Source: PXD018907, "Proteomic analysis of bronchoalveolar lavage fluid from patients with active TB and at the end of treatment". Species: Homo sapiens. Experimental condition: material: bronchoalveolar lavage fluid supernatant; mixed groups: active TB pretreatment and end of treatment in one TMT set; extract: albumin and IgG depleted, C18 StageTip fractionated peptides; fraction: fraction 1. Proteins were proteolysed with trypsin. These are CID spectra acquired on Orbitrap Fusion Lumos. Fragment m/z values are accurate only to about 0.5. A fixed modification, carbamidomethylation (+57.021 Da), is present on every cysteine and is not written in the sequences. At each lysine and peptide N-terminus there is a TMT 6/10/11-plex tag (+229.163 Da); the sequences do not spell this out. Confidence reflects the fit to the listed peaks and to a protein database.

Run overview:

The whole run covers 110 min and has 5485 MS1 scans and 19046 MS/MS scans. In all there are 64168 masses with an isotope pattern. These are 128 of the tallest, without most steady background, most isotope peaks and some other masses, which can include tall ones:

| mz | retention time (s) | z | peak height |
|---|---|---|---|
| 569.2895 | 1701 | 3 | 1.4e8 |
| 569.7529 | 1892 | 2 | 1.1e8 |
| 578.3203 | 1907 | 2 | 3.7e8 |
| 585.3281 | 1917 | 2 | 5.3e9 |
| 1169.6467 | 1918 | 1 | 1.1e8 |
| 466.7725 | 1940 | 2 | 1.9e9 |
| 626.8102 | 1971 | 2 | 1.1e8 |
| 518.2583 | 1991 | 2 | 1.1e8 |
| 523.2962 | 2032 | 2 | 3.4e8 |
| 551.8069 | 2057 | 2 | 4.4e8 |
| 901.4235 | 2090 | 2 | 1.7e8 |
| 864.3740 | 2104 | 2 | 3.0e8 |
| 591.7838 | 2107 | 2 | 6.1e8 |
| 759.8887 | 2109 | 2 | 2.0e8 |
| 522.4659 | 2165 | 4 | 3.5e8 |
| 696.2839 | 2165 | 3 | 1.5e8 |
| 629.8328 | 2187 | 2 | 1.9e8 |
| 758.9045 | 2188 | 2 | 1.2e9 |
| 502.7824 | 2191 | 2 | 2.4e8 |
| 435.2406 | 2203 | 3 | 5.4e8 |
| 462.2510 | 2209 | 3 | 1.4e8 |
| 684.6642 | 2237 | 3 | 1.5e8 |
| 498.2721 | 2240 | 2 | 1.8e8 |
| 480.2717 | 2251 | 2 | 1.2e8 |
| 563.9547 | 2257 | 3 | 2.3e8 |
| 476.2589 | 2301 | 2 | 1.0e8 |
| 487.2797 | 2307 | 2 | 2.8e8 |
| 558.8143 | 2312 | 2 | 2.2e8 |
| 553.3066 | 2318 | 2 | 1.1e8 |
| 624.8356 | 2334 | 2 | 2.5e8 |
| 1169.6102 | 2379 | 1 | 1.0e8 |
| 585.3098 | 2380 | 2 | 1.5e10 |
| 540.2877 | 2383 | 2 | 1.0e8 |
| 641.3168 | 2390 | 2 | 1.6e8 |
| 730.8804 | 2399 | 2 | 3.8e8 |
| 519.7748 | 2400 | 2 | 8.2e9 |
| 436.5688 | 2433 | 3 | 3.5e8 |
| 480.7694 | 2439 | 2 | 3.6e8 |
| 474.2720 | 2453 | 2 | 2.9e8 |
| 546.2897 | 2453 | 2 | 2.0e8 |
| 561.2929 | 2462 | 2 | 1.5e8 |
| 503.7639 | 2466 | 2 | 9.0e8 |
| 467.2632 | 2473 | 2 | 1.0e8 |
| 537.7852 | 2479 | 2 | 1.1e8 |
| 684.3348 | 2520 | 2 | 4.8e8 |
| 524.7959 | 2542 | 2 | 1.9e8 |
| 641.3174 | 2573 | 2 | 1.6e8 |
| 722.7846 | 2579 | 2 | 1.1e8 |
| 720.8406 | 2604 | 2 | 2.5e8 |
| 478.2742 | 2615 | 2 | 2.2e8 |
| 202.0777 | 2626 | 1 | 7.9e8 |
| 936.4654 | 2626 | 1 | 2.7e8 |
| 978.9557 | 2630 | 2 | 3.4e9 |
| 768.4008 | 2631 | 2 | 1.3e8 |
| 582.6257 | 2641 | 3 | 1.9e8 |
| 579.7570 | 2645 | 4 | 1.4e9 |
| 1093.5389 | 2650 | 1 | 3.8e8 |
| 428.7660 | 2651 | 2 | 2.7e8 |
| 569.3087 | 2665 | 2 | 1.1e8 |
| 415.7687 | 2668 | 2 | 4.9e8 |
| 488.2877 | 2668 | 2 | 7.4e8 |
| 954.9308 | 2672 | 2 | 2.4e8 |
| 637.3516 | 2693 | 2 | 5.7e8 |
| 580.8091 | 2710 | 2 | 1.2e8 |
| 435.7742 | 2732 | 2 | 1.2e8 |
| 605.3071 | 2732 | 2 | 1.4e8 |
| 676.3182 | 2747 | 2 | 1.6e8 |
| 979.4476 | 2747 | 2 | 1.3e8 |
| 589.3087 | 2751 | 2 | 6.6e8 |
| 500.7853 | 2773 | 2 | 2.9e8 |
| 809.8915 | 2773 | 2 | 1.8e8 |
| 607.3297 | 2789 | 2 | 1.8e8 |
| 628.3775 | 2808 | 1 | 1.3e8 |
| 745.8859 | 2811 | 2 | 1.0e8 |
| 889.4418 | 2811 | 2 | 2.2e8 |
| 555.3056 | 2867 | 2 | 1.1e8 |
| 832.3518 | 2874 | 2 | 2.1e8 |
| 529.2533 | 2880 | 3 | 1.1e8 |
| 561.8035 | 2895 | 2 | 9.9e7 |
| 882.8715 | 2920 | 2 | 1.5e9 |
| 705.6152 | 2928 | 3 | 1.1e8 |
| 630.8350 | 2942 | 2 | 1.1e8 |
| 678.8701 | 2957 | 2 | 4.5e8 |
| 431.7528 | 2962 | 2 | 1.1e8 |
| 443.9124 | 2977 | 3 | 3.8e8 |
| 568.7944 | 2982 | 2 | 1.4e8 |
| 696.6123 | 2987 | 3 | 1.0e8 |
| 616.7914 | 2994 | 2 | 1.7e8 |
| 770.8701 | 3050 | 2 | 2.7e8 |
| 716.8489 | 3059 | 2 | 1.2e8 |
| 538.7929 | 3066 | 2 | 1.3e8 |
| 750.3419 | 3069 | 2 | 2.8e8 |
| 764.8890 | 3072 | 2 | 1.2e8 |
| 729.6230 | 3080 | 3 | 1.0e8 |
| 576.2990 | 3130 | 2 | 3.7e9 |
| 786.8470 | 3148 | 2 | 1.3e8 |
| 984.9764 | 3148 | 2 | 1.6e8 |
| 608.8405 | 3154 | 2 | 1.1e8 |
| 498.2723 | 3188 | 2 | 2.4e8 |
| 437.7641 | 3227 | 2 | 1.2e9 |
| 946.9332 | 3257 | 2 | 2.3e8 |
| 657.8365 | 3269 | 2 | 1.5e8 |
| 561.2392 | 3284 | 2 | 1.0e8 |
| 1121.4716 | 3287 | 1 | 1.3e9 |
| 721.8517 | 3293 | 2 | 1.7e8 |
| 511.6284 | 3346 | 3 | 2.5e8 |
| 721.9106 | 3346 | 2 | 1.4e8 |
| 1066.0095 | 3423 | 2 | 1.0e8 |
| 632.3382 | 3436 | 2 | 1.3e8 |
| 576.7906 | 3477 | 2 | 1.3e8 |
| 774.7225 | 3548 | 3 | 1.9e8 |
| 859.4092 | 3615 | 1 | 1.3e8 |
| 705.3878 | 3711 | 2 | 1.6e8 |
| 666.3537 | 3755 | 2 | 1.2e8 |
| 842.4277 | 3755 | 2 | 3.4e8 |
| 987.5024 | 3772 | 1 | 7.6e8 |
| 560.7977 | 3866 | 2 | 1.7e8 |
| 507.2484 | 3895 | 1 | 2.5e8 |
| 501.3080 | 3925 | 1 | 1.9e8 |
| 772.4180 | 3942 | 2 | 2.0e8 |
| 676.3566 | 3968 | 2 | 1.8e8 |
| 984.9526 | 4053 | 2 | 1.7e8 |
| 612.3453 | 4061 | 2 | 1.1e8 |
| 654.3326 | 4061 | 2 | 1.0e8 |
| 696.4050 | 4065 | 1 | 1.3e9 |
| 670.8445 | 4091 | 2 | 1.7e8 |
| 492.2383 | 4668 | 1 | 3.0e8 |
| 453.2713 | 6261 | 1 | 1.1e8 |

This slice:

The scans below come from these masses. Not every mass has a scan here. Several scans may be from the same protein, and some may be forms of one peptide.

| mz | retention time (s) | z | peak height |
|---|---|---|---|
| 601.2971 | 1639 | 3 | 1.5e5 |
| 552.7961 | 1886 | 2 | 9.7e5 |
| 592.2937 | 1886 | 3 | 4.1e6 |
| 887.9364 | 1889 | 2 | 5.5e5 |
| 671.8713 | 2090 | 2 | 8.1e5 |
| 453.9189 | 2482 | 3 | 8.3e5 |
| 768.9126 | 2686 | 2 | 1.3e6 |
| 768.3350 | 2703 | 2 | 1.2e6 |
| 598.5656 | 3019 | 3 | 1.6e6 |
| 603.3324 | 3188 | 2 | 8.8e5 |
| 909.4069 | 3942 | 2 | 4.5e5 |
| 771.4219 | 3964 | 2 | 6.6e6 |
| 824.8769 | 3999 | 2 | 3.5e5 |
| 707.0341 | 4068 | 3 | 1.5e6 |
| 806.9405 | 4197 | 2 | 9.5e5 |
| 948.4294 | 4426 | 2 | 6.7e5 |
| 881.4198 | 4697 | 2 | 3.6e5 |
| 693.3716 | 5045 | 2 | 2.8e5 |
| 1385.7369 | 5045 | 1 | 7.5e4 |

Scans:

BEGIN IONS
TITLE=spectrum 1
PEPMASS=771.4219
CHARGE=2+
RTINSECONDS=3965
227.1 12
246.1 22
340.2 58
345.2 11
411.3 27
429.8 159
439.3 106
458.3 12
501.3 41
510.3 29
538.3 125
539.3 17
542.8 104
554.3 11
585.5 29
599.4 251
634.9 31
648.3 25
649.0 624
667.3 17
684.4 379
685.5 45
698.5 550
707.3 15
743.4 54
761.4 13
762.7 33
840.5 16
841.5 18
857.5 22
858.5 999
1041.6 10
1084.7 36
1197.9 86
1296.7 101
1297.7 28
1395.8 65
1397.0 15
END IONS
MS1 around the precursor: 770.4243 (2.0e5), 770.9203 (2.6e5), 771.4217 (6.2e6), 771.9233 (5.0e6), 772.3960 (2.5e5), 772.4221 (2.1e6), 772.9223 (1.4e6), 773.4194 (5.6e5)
Peptide matches: {"RDIEDPEIVVQ": "99%"}
Annotated peaks: 246.1 [y(2)]; 345.2 [y(3)]; 429.8 [b(5)(2+)]; 458.3 [y(4)]; 501.3 [b(2)]; 542.8 [b(7)(2+)]; 599.4 [b(8)(2+)]; 649.0 [b(9)(2+)]; 667.3 [y(6)-17]; 684.4 [y(6)]; 685.5 [y(6)+i]; 698.5 [b(10)(2+)]; 743.4 [b(4)]; 840.5 [b(5)-18]; 841.5 [b(5)-17]; 858.5 [b(5)]; 1041.6 [y(9)]; 1084.7 [b(7)]; 1296.7 [b(9)]; 1297.7 [b(9)+i]; 1395.8 [b(10)]; 1397.0 [b(10)+i]

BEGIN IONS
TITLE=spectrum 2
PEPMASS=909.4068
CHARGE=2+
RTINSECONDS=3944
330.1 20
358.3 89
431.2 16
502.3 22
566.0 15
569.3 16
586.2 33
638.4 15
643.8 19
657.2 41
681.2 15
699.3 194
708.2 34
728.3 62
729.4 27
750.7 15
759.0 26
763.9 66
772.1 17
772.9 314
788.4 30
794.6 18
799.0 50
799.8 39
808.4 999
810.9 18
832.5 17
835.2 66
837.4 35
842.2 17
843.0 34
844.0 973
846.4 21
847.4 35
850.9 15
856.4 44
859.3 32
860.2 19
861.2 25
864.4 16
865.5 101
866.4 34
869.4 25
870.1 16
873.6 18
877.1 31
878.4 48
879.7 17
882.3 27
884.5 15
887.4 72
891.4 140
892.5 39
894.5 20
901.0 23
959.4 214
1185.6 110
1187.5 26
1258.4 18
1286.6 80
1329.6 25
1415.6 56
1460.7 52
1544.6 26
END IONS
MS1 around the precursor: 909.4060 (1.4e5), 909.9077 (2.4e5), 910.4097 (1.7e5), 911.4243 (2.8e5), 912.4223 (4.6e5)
Peptide matches: {"QPNCDDPETEEAAL": "99%"}
Annotated peaks: 330.1 [a(1)]; 358.3 [b(1)]; 569.3 [b(3)]; 729.4 [b(4)]; 859.3 [y(8)]; 860.2 [y(8)+i]; 959.4 [b(6)]; 1185.6 [b(8)]; 1286.6 [b(9)]; 1415.6 [b(10)]; 1460.7 [y(13)]; 1544.6 [b(11)]

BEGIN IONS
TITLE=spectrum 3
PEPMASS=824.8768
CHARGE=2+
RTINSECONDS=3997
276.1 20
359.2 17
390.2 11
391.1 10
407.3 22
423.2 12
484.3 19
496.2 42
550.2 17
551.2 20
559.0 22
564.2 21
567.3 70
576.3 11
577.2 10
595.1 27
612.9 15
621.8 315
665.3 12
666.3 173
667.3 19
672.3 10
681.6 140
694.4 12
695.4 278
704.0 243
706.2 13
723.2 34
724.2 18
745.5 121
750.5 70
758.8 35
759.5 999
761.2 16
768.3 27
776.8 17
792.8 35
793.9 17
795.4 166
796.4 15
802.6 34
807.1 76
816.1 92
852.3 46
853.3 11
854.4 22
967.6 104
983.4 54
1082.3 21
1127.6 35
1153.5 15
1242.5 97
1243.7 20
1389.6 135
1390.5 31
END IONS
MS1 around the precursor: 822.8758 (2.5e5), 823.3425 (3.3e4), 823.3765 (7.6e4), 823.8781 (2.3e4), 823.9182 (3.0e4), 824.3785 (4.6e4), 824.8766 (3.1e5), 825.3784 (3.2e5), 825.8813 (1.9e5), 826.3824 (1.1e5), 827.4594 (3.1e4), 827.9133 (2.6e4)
Peptide matches: {"EHAVEGDCDFQL": "99%"}
Annotated peaks: 407.3 [y(3)]; 496.2 [b(2)]; 564.2 [b(8)(2+)]; 567.3 [b(3)]; 621.8 [b(9)(2+)]; 666.3 [b(4)]; 667.3 [b(4)+i]; 695.4 [b(10)(2+)]; 759.5 [b(11)(2+)]; 795.4 [b(5)]; 796.4 [b(5)+i]; 816.1 [parent-18(2+)]; 854.4 [y(7)]; 967.6 [b(7)]; 983.4 [y(8)]; 1082.3 [y(9)]; 1127.6 [b(8)]; 1242.5 [b(9)]; 1243.7 [b(9)+i]; 1389.6 [b(10)]; 1390.5 [b(10)+i]

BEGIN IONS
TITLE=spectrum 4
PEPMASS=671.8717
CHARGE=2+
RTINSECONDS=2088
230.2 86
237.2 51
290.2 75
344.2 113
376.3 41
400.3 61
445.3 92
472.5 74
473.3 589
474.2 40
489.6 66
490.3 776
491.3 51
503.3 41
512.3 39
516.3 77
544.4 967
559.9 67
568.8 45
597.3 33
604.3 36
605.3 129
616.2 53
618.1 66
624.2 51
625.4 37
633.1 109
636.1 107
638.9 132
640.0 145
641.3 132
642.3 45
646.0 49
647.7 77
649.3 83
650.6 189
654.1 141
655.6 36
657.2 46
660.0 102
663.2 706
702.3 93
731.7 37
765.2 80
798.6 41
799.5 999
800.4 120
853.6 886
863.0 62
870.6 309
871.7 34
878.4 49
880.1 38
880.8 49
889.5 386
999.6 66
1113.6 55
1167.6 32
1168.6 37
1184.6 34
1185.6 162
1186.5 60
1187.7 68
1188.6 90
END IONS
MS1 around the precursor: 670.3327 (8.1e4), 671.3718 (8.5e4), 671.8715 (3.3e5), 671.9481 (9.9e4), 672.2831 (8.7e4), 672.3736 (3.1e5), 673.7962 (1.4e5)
Peptide matches: {"NEAPPDNK": "99%"}
Annotated peaks: 344.2 [b(1)]; 376.3 [y(1)]; 400.3 [y(5)(2+)]; 445.3 [a(2)]; 473.3 [b(2)]; 474.2 [b(2)+i]; 490.3 [y(2)]; 491.3 [y(2)+i]; 516.3 [a(3)]; 544.4 [b(3)]; 605.3 [y(3)]; 624.2 [b(4)-17]; 641.3 [b(4)]; 642.3 [b(4)+i]; 663.2 [parent-18(2+)]; 702.3 [y(4)]; 799.5 [y(5)]; 800.4 [y(5)+i]; 853.6 [b(6)]; 870.6 [y(6)]; 871.7 [y(6)+i]; 999.6 [y(7)]

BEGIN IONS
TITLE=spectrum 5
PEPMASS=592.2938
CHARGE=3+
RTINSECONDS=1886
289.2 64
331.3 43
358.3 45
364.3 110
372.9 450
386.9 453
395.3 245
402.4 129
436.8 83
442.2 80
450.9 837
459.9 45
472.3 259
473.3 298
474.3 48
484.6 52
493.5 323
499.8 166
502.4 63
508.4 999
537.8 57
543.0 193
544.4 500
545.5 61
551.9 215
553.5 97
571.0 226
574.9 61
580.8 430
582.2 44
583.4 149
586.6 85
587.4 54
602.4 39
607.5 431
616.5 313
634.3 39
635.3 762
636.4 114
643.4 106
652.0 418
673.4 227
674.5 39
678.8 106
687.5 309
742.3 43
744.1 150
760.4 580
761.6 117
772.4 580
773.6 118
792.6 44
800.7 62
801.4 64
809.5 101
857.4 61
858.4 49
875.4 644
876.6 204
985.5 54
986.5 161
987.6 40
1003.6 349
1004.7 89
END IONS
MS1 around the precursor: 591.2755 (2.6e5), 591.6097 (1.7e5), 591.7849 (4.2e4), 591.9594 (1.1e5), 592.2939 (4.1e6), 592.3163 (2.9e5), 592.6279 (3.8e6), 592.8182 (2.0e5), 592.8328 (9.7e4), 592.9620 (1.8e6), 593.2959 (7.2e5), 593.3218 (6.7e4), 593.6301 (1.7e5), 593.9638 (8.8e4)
Peptide matches: {"QNYHQDSEAAINR": "99%"}
Annotated peaks: 289.2 [y(2)]; 358.3 [b(1)]; 386.9 [b(4)(2+)]; 402.4 [y(3)]; 450.9 [b(5)(2+)]; 472.3 [b(2)]; 473.3 [y(4)]; 474.3 [y(4)+i]; 502.4 [y(9)(2+)]; 508.4 [b(6)(2+)]; 543.0 [b(7)-18(2+)]; 544.4 [y(5)]; 545.5 [y(5)+i]; 551.9 [b(7)(2+)]; 571.0 [y(10)(2+)]; 586.6 [parent-18(3+)]; 607.5 [a(3) or b(8)-18(2+)]; 616.5 [b(8)(2+)]; 635.3 [b(3)]; 636.4 [b(3)+i]; 652.0 [b(9)(2+)]; 673.4 [y(6)]; 674.5 [y(6)+i]; 687.5 [b(10)(2+)]; 744.1 [b(11)(2+)]; 760.4 [y(7)]; 761.6 [y(7)+i]; 772.4 [b(4)]; 773.6 [b(4)+i]; 875.4 [y(8)]; 876.6 [y(8)+i]; 985.5 [y(9)-18]; 986.5 [y(9)-17]; 987.6 [y(9)-17+i]; 1003.6 [y(9)]; 1004.7 [y(9)+i]

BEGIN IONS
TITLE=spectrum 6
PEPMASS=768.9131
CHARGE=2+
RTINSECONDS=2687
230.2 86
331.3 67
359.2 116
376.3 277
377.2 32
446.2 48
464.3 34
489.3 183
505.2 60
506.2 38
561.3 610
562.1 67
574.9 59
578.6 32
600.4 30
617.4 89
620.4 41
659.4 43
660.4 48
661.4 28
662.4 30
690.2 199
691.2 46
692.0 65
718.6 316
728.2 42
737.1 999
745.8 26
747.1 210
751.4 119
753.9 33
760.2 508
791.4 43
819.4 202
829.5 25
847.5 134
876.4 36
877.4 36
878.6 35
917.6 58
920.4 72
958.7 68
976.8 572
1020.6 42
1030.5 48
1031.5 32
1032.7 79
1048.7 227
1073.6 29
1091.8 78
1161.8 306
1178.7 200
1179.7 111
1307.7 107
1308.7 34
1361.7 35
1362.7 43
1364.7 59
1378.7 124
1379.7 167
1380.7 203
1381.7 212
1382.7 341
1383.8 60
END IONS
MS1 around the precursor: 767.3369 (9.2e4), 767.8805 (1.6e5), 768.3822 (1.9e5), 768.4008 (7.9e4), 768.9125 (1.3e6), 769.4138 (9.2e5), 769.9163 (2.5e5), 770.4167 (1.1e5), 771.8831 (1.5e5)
Peptide matches: {"ESDEETQIK": "99%"}
Annotated peaks: 331.3 [a(1)]; 359.2 [b(1)]; 376.3 [y(1)]; 377.2 [y(1)+i]; 446.2 [b(2)]; 489.3 [y(2)]; 561.3 [b(3)]; 562.1 [b(3)+i]; 600.4 [y(3)-17]; 617.4 [y(3)]; 662.4 [a(4)]; 690.2 [b(4)]; 691.2 [b(4)+i]; 718.6 [y(4)]; 760.2 [parent-18(2+)]; 791.4 [a(5)]; 819.4 [b(5)]; 829.5 [y(5)-18]; 847.5 [y(5)]; 920.4 [b(6)]; 958.7 [y(6)-18]; 976.8 [y(6)]; 1030.5 [b(7)-18]; 1048.7 [b(7)]; 1073.6 [y(7)-18]; 1161.8 [b(8)]; 1178.7 [y(8)]; 1179.7 [y(8)+i]

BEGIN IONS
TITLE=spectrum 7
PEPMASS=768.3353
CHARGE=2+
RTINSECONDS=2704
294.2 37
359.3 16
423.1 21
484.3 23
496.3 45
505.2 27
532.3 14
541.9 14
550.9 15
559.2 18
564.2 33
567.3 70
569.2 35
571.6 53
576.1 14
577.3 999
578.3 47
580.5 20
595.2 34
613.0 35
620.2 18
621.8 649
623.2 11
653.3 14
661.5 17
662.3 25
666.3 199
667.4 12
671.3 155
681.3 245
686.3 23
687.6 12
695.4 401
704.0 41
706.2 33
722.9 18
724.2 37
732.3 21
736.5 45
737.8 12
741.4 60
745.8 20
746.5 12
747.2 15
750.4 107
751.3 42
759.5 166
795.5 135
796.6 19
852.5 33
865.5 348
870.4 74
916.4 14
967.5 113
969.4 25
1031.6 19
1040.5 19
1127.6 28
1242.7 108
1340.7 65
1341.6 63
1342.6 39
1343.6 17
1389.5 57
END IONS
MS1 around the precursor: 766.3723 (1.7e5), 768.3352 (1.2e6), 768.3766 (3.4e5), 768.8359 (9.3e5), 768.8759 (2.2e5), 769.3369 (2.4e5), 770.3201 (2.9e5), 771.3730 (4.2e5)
Against scan 3, the neutral mass is about 113.08 Da lighter. The peaks in common include scan 3's b(4), b(5), b(7), b(8), b(9), b(9)(2+), b(10) and b(10)(2+). Shifted by that mass: that scan's y(3) to 294.2 (y(2) here), y(7) to 741.4 (y(6) here), y(8) to 870.4 (y(7) here), y(9) to 969.4 (y(8) here).
Peptide matches: {"EHAVEGDCDFQ": "99%"}
Annotated peaks: 294.2 [y(2)]; 496.3 [b(2)]; 567.3 [b(3)]; 569.2 [y(4)]; 621.8 [b(9)(2+)]; 666.3 [b(4)]; 667.4 [b(4)+i]; 695.4 [b(10)(2+)]; 724.2 [y(6)-17]; 741.4 [y(6)]; 759.5 [parent-18(2+)]; 795.5 [b(5)]; 796.6 [b(5)+i]; 852.5 [b(6)]; 870.4 [y(7)]; 967.5 [b(7)]; 969.4 [y(8)]; 1127.6 [b(8)]; 1242.7 [b(9)]; 1389.5 [b(10)]

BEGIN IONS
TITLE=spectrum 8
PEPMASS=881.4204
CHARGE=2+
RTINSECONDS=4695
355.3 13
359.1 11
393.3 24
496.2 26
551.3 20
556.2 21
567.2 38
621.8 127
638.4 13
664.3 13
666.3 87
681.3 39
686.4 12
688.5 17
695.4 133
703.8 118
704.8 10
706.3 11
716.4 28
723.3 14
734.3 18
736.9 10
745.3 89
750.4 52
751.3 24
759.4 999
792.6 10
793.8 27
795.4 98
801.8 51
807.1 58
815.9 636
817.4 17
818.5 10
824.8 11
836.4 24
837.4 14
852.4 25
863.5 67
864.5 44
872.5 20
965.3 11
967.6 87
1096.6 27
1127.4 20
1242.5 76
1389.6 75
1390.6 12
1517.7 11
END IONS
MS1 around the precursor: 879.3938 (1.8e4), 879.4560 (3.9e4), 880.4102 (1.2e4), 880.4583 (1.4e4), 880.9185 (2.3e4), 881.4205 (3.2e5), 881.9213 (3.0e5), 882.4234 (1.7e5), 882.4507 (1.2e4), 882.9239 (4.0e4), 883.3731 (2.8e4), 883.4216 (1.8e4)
Compared with scan 3, this peptide measures about 113.09 Da heavier. Recurring here: scan 3's b(3), b(4), b(8), b(9), b(9)(2+), b(10), b(10)(2+) and b(11)(2+). Shifted by that mass: scan 3's y(8) to 1096.6 (y(9) here).
Peptide matches: {"EHAVEGDCDFQLL": "98%"}
Annotated peaks: 496.2 [b(2)]; 567.2 [b(3)]; 621.8 [b(9)(2+)]; 666.3 [b(4)]; 695.4 [b(10)(2+)]; 759.4 [b(11)(2+)]; 795.4 [b(5) or y(6)]; 815.9 [b(12)(2+)]; 852.4 [b(6)]; 872.5 [parent-18(2+)]; 967.6 [b(7) or y(8)]; 1096.6 [y(9)]; 1127.4 [b(8)]; 1242.5 [b(9)]; 1389.6 [b(10)]; 1390.6 [b(10)+i]

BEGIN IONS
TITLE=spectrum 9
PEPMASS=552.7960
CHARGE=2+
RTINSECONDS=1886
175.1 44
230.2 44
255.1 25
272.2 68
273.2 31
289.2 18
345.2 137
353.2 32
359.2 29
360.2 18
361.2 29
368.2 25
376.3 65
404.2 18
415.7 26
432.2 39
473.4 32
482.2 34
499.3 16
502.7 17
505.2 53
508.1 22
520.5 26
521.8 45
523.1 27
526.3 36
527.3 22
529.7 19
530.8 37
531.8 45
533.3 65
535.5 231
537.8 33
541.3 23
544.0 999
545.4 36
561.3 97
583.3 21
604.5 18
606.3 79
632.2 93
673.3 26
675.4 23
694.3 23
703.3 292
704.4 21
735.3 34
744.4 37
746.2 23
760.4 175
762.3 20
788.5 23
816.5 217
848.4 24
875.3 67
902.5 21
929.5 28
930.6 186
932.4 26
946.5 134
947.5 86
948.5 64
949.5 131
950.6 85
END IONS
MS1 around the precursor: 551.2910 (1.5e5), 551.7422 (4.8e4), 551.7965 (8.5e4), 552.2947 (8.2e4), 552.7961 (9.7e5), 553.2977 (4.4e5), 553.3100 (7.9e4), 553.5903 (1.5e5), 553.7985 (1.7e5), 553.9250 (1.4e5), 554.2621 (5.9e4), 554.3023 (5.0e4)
Against scan 5, the neutral mass is about 670.28 Da lighter. The two peak together, so the shorter may have broken off the longer in the ion source. Recurring here: that scan's y(2), y(6) and y(7).
Peptide matches: {"DSEAAINR": "99%"}
Annotated peaks: 175.1 [y(1)]; 272.2 [y(2)-17]; 289.2 [y(2)]; 345.2 [b(1)]; 404.2 [a(2)]; 432.2 [b(2)]; 526.3 [y(5)-18]; 533.3 [a(3)]; 544.0 [parent-18(2+)]; 561.3 [b(3)]; 632.2 [b(4)]; 673.3 [y(6)]; 703.3 [b(5)]; 704.4 [b(5)+i]; 760.4 [y(7)]; 816.5 [b(6)]; 902.5 [a(7)]; 930.6 [b(7)]

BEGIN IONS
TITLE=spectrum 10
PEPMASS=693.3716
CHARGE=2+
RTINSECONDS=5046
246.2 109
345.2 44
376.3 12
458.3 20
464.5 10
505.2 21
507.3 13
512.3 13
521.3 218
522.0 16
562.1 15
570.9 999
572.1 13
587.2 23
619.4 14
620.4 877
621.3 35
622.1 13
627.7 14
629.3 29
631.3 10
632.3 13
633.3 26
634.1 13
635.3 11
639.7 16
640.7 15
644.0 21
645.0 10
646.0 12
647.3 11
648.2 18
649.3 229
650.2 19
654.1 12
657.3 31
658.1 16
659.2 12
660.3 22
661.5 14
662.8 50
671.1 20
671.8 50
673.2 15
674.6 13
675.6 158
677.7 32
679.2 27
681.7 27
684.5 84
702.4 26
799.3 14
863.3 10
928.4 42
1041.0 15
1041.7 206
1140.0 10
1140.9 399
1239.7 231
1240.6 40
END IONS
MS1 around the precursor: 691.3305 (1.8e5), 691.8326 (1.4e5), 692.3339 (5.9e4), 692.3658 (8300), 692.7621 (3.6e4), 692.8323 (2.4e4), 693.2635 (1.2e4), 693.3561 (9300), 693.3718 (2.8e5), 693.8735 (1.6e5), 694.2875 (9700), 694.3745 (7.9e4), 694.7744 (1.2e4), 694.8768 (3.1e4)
Compared with scan 1, this peptide measures about 156.10 Da lighter. Recurring here: that scan's y(2). Shifted by that mass: scan 1's b(5) to 702.4 (b(4) here), b(9) to 1140.9 (b(8) here), b(10) to 1239.7 (b(9) here).
Peptide matches: {"DIEDPEIVVQ": "98%"}
Annotated peaks: 246.2 [y(2)]; 702.4 [b(4)]; 1041.7 [y(9) or b(7)]; 1140.9 [b(8)]; 1239.7 [b(9)]; 1240.6 [b(9)+i]

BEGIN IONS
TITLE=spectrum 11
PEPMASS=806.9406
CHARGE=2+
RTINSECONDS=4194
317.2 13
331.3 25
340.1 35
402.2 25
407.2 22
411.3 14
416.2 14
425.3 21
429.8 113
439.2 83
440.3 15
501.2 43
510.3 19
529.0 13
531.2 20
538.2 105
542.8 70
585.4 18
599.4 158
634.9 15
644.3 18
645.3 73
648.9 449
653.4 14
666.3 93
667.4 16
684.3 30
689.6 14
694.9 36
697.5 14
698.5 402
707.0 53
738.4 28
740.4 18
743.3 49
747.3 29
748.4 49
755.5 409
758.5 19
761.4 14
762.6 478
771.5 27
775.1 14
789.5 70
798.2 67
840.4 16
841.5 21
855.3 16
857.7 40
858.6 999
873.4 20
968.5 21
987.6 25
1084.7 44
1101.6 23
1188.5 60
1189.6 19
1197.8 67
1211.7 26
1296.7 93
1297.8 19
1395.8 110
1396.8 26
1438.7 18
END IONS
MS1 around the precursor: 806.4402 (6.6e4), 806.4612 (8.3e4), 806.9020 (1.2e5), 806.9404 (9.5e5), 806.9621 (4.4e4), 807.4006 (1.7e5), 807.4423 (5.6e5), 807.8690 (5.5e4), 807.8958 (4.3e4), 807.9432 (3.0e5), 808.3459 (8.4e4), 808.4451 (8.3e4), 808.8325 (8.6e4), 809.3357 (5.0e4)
Against scan 1, the neutral mass is about 71.04 Da heavier. Recurring here: that scan's b(4), b(5), b(7), b(8)(2+), b(9), b(9)(2+), b(10) and b(10)(2+). Moved by the same mass: that scan's y(2) to 317.2 (y(3) here), y(3) to 416.2 (y(4) here), y(6) to 755.5 (y(7) here).
Peptide matches: {"RDIEDPEIVVQA": "99%"}
Annotated peaks: 317.2 [y(3)]; 416.2 [y(4)]; 501.2 [b(2)]; 599.4 [b(8)(2+)]; 648.9 [b(9)(2+)]; 698.5 [b(10)(2+)]; 738.4 [y(7)-17]; 743.3 [b(4)]; 755.5 [y(7)]; 762.6 [b(11)(2+)]; 798.2 [parent-18(2+)]; 841.5 [b(5)-17]; 858.6 [b(5)]; 1084.7 [b(7)]; 1197.8 [b(8)]; 1296.7 [b(9)]; 1297.8 [b(9)+i]; 1395.8 [b(10)]; 1396.8 [b(10)+i]

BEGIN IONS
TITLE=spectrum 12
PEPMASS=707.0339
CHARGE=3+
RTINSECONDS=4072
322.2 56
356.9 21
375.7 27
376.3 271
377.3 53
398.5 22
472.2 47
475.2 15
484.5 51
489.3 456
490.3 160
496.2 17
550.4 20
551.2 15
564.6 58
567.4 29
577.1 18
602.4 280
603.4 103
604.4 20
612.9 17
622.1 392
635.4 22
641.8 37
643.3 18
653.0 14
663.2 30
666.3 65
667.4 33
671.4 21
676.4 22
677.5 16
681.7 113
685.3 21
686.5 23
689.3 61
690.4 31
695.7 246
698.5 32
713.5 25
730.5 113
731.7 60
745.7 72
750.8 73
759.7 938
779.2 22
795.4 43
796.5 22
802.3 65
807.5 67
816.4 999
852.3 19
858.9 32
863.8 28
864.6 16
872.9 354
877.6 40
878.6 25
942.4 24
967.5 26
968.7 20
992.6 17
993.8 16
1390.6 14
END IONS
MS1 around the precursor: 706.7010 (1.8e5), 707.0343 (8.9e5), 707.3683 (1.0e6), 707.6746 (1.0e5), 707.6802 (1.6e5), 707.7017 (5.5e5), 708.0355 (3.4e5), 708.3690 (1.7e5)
Compared with scan 8, this peptide measures about 357.25 Da heavier. Recurring here: scan 8's b(3), b(4), b(9)(2+), b(10)(2+), b(11)(2+) and b(12)(2+).
Peptide matches: {"EHAVEGDCDFQLLK": "99%"}
Annotated peaks: 376.3 [y(1)]; 377.3 [y(1)+i]; 489.3 [y(2)]; 490.3 [y(2)+i]; 567.4 [b(3)]; 602.4 [y(3)]; 603.4 [y(3)+i]; 622.1 [b(9)(2+)]; 666.3 [b(4)]; 667.4 [b(4)+i]; 695.7 [b(10)(2+)]; 713.5 [y(4)-17]; 730.5 [y(4)]; 731.7 [y(4)+i]; 759.7 [b(11)(2+)]; 795.4 [b(5)]; 796.5 [b(5)+i]; 816.4 [b(12)(2+)]; 872.9 [b(13)(2+)]; 877.6 [y(5)]; 878.6 [y(5)+i]; 967.5 [b(7)]

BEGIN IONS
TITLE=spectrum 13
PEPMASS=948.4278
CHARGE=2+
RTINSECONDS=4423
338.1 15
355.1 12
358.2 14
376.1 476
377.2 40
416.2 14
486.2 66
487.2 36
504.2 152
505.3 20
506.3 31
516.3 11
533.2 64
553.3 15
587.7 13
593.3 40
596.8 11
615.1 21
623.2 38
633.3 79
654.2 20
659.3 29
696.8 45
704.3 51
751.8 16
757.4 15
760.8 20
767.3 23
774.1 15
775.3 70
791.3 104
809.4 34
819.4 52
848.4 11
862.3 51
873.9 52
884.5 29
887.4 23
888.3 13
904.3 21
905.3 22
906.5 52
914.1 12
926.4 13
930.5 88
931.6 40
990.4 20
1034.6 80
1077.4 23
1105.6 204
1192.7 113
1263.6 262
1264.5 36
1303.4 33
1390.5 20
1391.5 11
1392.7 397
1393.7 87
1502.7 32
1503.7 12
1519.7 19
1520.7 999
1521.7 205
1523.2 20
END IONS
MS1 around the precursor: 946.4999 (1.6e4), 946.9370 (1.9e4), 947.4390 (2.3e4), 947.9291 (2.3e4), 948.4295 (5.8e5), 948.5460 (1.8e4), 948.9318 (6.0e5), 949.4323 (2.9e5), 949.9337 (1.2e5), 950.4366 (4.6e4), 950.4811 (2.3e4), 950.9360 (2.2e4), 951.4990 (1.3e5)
Peptide matches: {"FESPESQASAEQPEM": "99%"}
Annotated peaks: 376.1 [y(3)]; 486.2 [y(4)-18]; 504.2 [y(4)]; 505.3 [y(4)+i]; 506.3 [b(2)]; 593.3 [b(3)]; 633.3 [y(5)]; 704.3 [y(6)]; 791.3 [y(7)]; 819.4 [b(5)]; 862.3 [y(8)]; 906.5 [b(6)]; 990.4 [y(9)]; 1034.6 [b(7)]; 1077.4 [y(10)]; 1105.6 [b(8)]; 1192.7 [b(9)]; 1263.6 [b(10)]; 1264.5 [b(10)+i]; 1303.4 [y(12)]; 1392.7 [b(11)]; 1393.7 [b(11)+i]; 1520.7 [b(12)]; 1521.7 [b(12)+i]

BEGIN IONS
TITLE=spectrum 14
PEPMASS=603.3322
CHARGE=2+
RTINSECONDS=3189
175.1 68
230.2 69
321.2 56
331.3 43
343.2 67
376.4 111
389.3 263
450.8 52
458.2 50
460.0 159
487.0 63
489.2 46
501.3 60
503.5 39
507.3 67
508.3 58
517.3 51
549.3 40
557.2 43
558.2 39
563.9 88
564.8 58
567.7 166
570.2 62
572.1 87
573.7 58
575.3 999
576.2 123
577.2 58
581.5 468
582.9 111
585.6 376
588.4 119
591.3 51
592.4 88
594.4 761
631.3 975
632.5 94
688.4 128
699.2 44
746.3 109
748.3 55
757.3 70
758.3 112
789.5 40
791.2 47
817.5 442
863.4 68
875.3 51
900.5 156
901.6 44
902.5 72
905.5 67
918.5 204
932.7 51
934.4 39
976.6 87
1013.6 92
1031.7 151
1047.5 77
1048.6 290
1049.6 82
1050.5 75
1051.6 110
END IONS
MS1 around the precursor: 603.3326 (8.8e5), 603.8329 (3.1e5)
Peptide matches: {"TEDLETIR": "99%"}
Annotated peaks: 175.1 [y(1)]; 331.3 [b(1)]; 389.3 [y(3)]; 501.3 [y(4)-17]; 557.2 [b(3)-18]; 575.3 [b(3)]; 576.2 [b(3)+i]; 594.4 [parent-18(2+)]; 631.3 [y(5)]; 632.5 [y(5)+i]; 688.4 [b(4)]; 746.3 [y(6)]; 789.5 [a(5)]; 817.5 [b(5)]; 875.3 [y(7)]; 900.5 [b(6)-18]; 901.6 [b(6)-18+i]; 918.5 [b(6)]; 1013.6 [b(7)-18]; 1031.7 [b(7)]

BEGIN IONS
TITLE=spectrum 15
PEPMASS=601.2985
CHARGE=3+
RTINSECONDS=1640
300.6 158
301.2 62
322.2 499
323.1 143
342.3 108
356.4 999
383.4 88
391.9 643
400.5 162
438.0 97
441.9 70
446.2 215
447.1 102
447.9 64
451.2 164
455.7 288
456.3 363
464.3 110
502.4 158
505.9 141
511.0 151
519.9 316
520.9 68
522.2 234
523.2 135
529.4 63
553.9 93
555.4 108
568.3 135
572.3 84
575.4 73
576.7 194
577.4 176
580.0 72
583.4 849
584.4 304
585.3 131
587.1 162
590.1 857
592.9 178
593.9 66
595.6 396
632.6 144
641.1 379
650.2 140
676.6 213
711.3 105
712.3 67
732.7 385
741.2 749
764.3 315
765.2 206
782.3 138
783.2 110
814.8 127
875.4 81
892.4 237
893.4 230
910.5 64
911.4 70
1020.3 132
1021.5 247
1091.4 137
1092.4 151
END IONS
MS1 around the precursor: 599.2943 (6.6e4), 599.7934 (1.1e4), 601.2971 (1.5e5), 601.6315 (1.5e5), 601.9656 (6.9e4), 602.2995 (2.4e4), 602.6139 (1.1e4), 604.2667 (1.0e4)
Peptide matches: {"SEHQAQQNQAEFR": "99%"}
Annotated peaks: 322.2 [y(2)]; 356.4 [b(4)(2+)]; 391.9 [b(5)(2+)]; 446.2 [b(2)]; 451.2 [y(3)]; 455.7 [b(6)(2+)]; 511.0 [y(8)(2+) or b(7)-18(2+)]; 519.9 [b(7)(2+)]; 522.2 [y(4)]; 576.7 [b(8)(2+)]; 583.4 [b(3)]; 584.4 [b(3)+i]; 595.6 [parent-18(3+)]; 641.1 [b(9)(2+)]; 650.2 [y(5)]; 676.6 [b(10)(2+)]; 711.3 [b(4)]; 741.2 [b(11)(2+)]; 764.3 [y(6)]; 782.3 [b(5)]; 814.8 [b(12)(2+)]; 892.4 [y(7)]; 910.5 [b(6)]; 1091.4 [y(9)]

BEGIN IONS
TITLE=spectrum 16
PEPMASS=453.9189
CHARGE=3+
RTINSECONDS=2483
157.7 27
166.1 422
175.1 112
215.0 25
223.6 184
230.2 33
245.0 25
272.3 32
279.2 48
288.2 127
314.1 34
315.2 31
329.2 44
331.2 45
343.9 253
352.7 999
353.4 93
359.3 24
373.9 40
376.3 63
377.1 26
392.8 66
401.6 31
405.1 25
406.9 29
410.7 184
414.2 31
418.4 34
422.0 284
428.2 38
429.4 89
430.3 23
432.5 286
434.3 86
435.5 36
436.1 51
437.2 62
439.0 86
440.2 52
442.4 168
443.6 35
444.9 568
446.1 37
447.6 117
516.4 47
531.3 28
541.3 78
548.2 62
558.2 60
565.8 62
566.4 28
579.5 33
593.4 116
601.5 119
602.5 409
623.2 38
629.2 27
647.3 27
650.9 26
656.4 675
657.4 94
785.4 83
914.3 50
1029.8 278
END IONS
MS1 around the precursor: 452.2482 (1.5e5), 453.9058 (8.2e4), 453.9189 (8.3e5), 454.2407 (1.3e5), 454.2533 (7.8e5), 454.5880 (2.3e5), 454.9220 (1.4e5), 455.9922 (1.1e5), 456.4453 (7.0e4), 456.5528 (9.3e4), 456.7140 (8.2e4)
Peptide matches: {"VLVDEEDRR": "99%"}
Annotated peaks: 166.1 [y(2)(2+)]; 175.1 [y(1)]; 223.6 [y(3)(2+)]; 288.2 [y(4)(2+)]; 314.1 [y(2)-17]; 329.2 [b(1)]; 331.2 [y(2)]; 352.7 [y(5)(2+)]; 410.7 [y(6)(2+)]; 428.2 [y(3)-18]; 442.4 [b(2)]; 443.6 [b(2)+i]; 516.4 [y(8)(2+)]; 541.3 [b(3)]; 558.2 [y(4)-17]; 593.4 [b(8)(2+)]; 656.4 [b(4)]; 657.4 [b(4)+i]; 785.4 [b(5)]

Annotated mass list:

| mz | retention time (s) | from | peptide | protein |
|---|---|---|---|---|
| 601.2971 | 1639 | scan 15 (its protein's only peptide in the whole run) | SEHQAQQNQAEFR | LILRA2 (rests on one peptide) |
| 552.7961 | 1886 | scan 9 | DSEAAINR | FTH1 (or a close relative) |
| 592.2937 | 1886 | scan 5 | QNYHQDSEAAINR | FTH1 |
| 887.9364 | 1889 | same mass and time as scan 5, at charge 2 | QNYHQDSEAAINR | FTH1 |
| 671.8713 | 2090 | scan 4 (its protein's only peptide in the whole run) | NEAPPDNK | SLC44A4 (rests on one peptide) |
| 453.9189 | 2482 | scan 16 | VLVDEEDRR | VPS26A |
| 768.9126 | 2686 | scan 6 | ESDEETQIK | APOB |
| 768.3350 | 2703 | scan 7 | EHAVEGDCDFQ | AHSG |
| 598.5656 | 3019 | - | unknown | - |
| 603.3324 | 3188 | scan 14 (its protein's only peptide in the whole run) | TEDLETIR | DNAAF1 (rests on one peptide) |
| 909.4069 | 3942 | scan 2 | QPNCDDPETEEAAL | AHSG |
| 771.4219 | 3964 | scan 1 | RDIEDPEIVVQ | PDXK |
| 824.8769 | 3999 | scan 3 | EHAVEGDCDFQL | AHSG |
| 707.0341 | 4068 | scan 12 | EHAVEGDCDFQLLK | AHSG |
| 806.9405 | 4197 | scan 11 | RDIEDPEIVVQA | PDXK |
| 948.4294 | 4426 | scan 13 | FESPESQASAEQPEM | VPS26A |
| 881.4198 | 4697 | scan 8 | EHAVEGDCDFQLL | AHSG |
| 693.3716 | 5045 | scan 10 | DIEDPEIVVQ | PDXK |
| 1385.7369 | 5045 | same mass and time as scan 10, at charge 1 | DIEDPEIVVQ | PDXK |

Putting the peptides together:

- Scans 1, 10 and 11: 3 peptides of Pyridoxal kinase (PDXK, O00764). These scans cover residues 298-309 of its 312 residues.
- Scans 2, 3, 7, 8 and 12: 5 peptides of Alpha-2-HS-glycoprotein (AHSG, P02765). These scans cover residues 29-42 and 107-120 of its 367 residues.
- Scans 5 and 9: 2 peptides of Ferritin heavy chain (FTH1, P02794). These scans cover residues 11-23 of its 183 residues. 1 of the peptides could also come from a close relative.
- Scans 13 and 16: 2 peptides of Vacuolar protein sorting-associated protein 26A (VPS26A, O75436). These scans cover residues 277-285 and 313-327 of its 327 residues.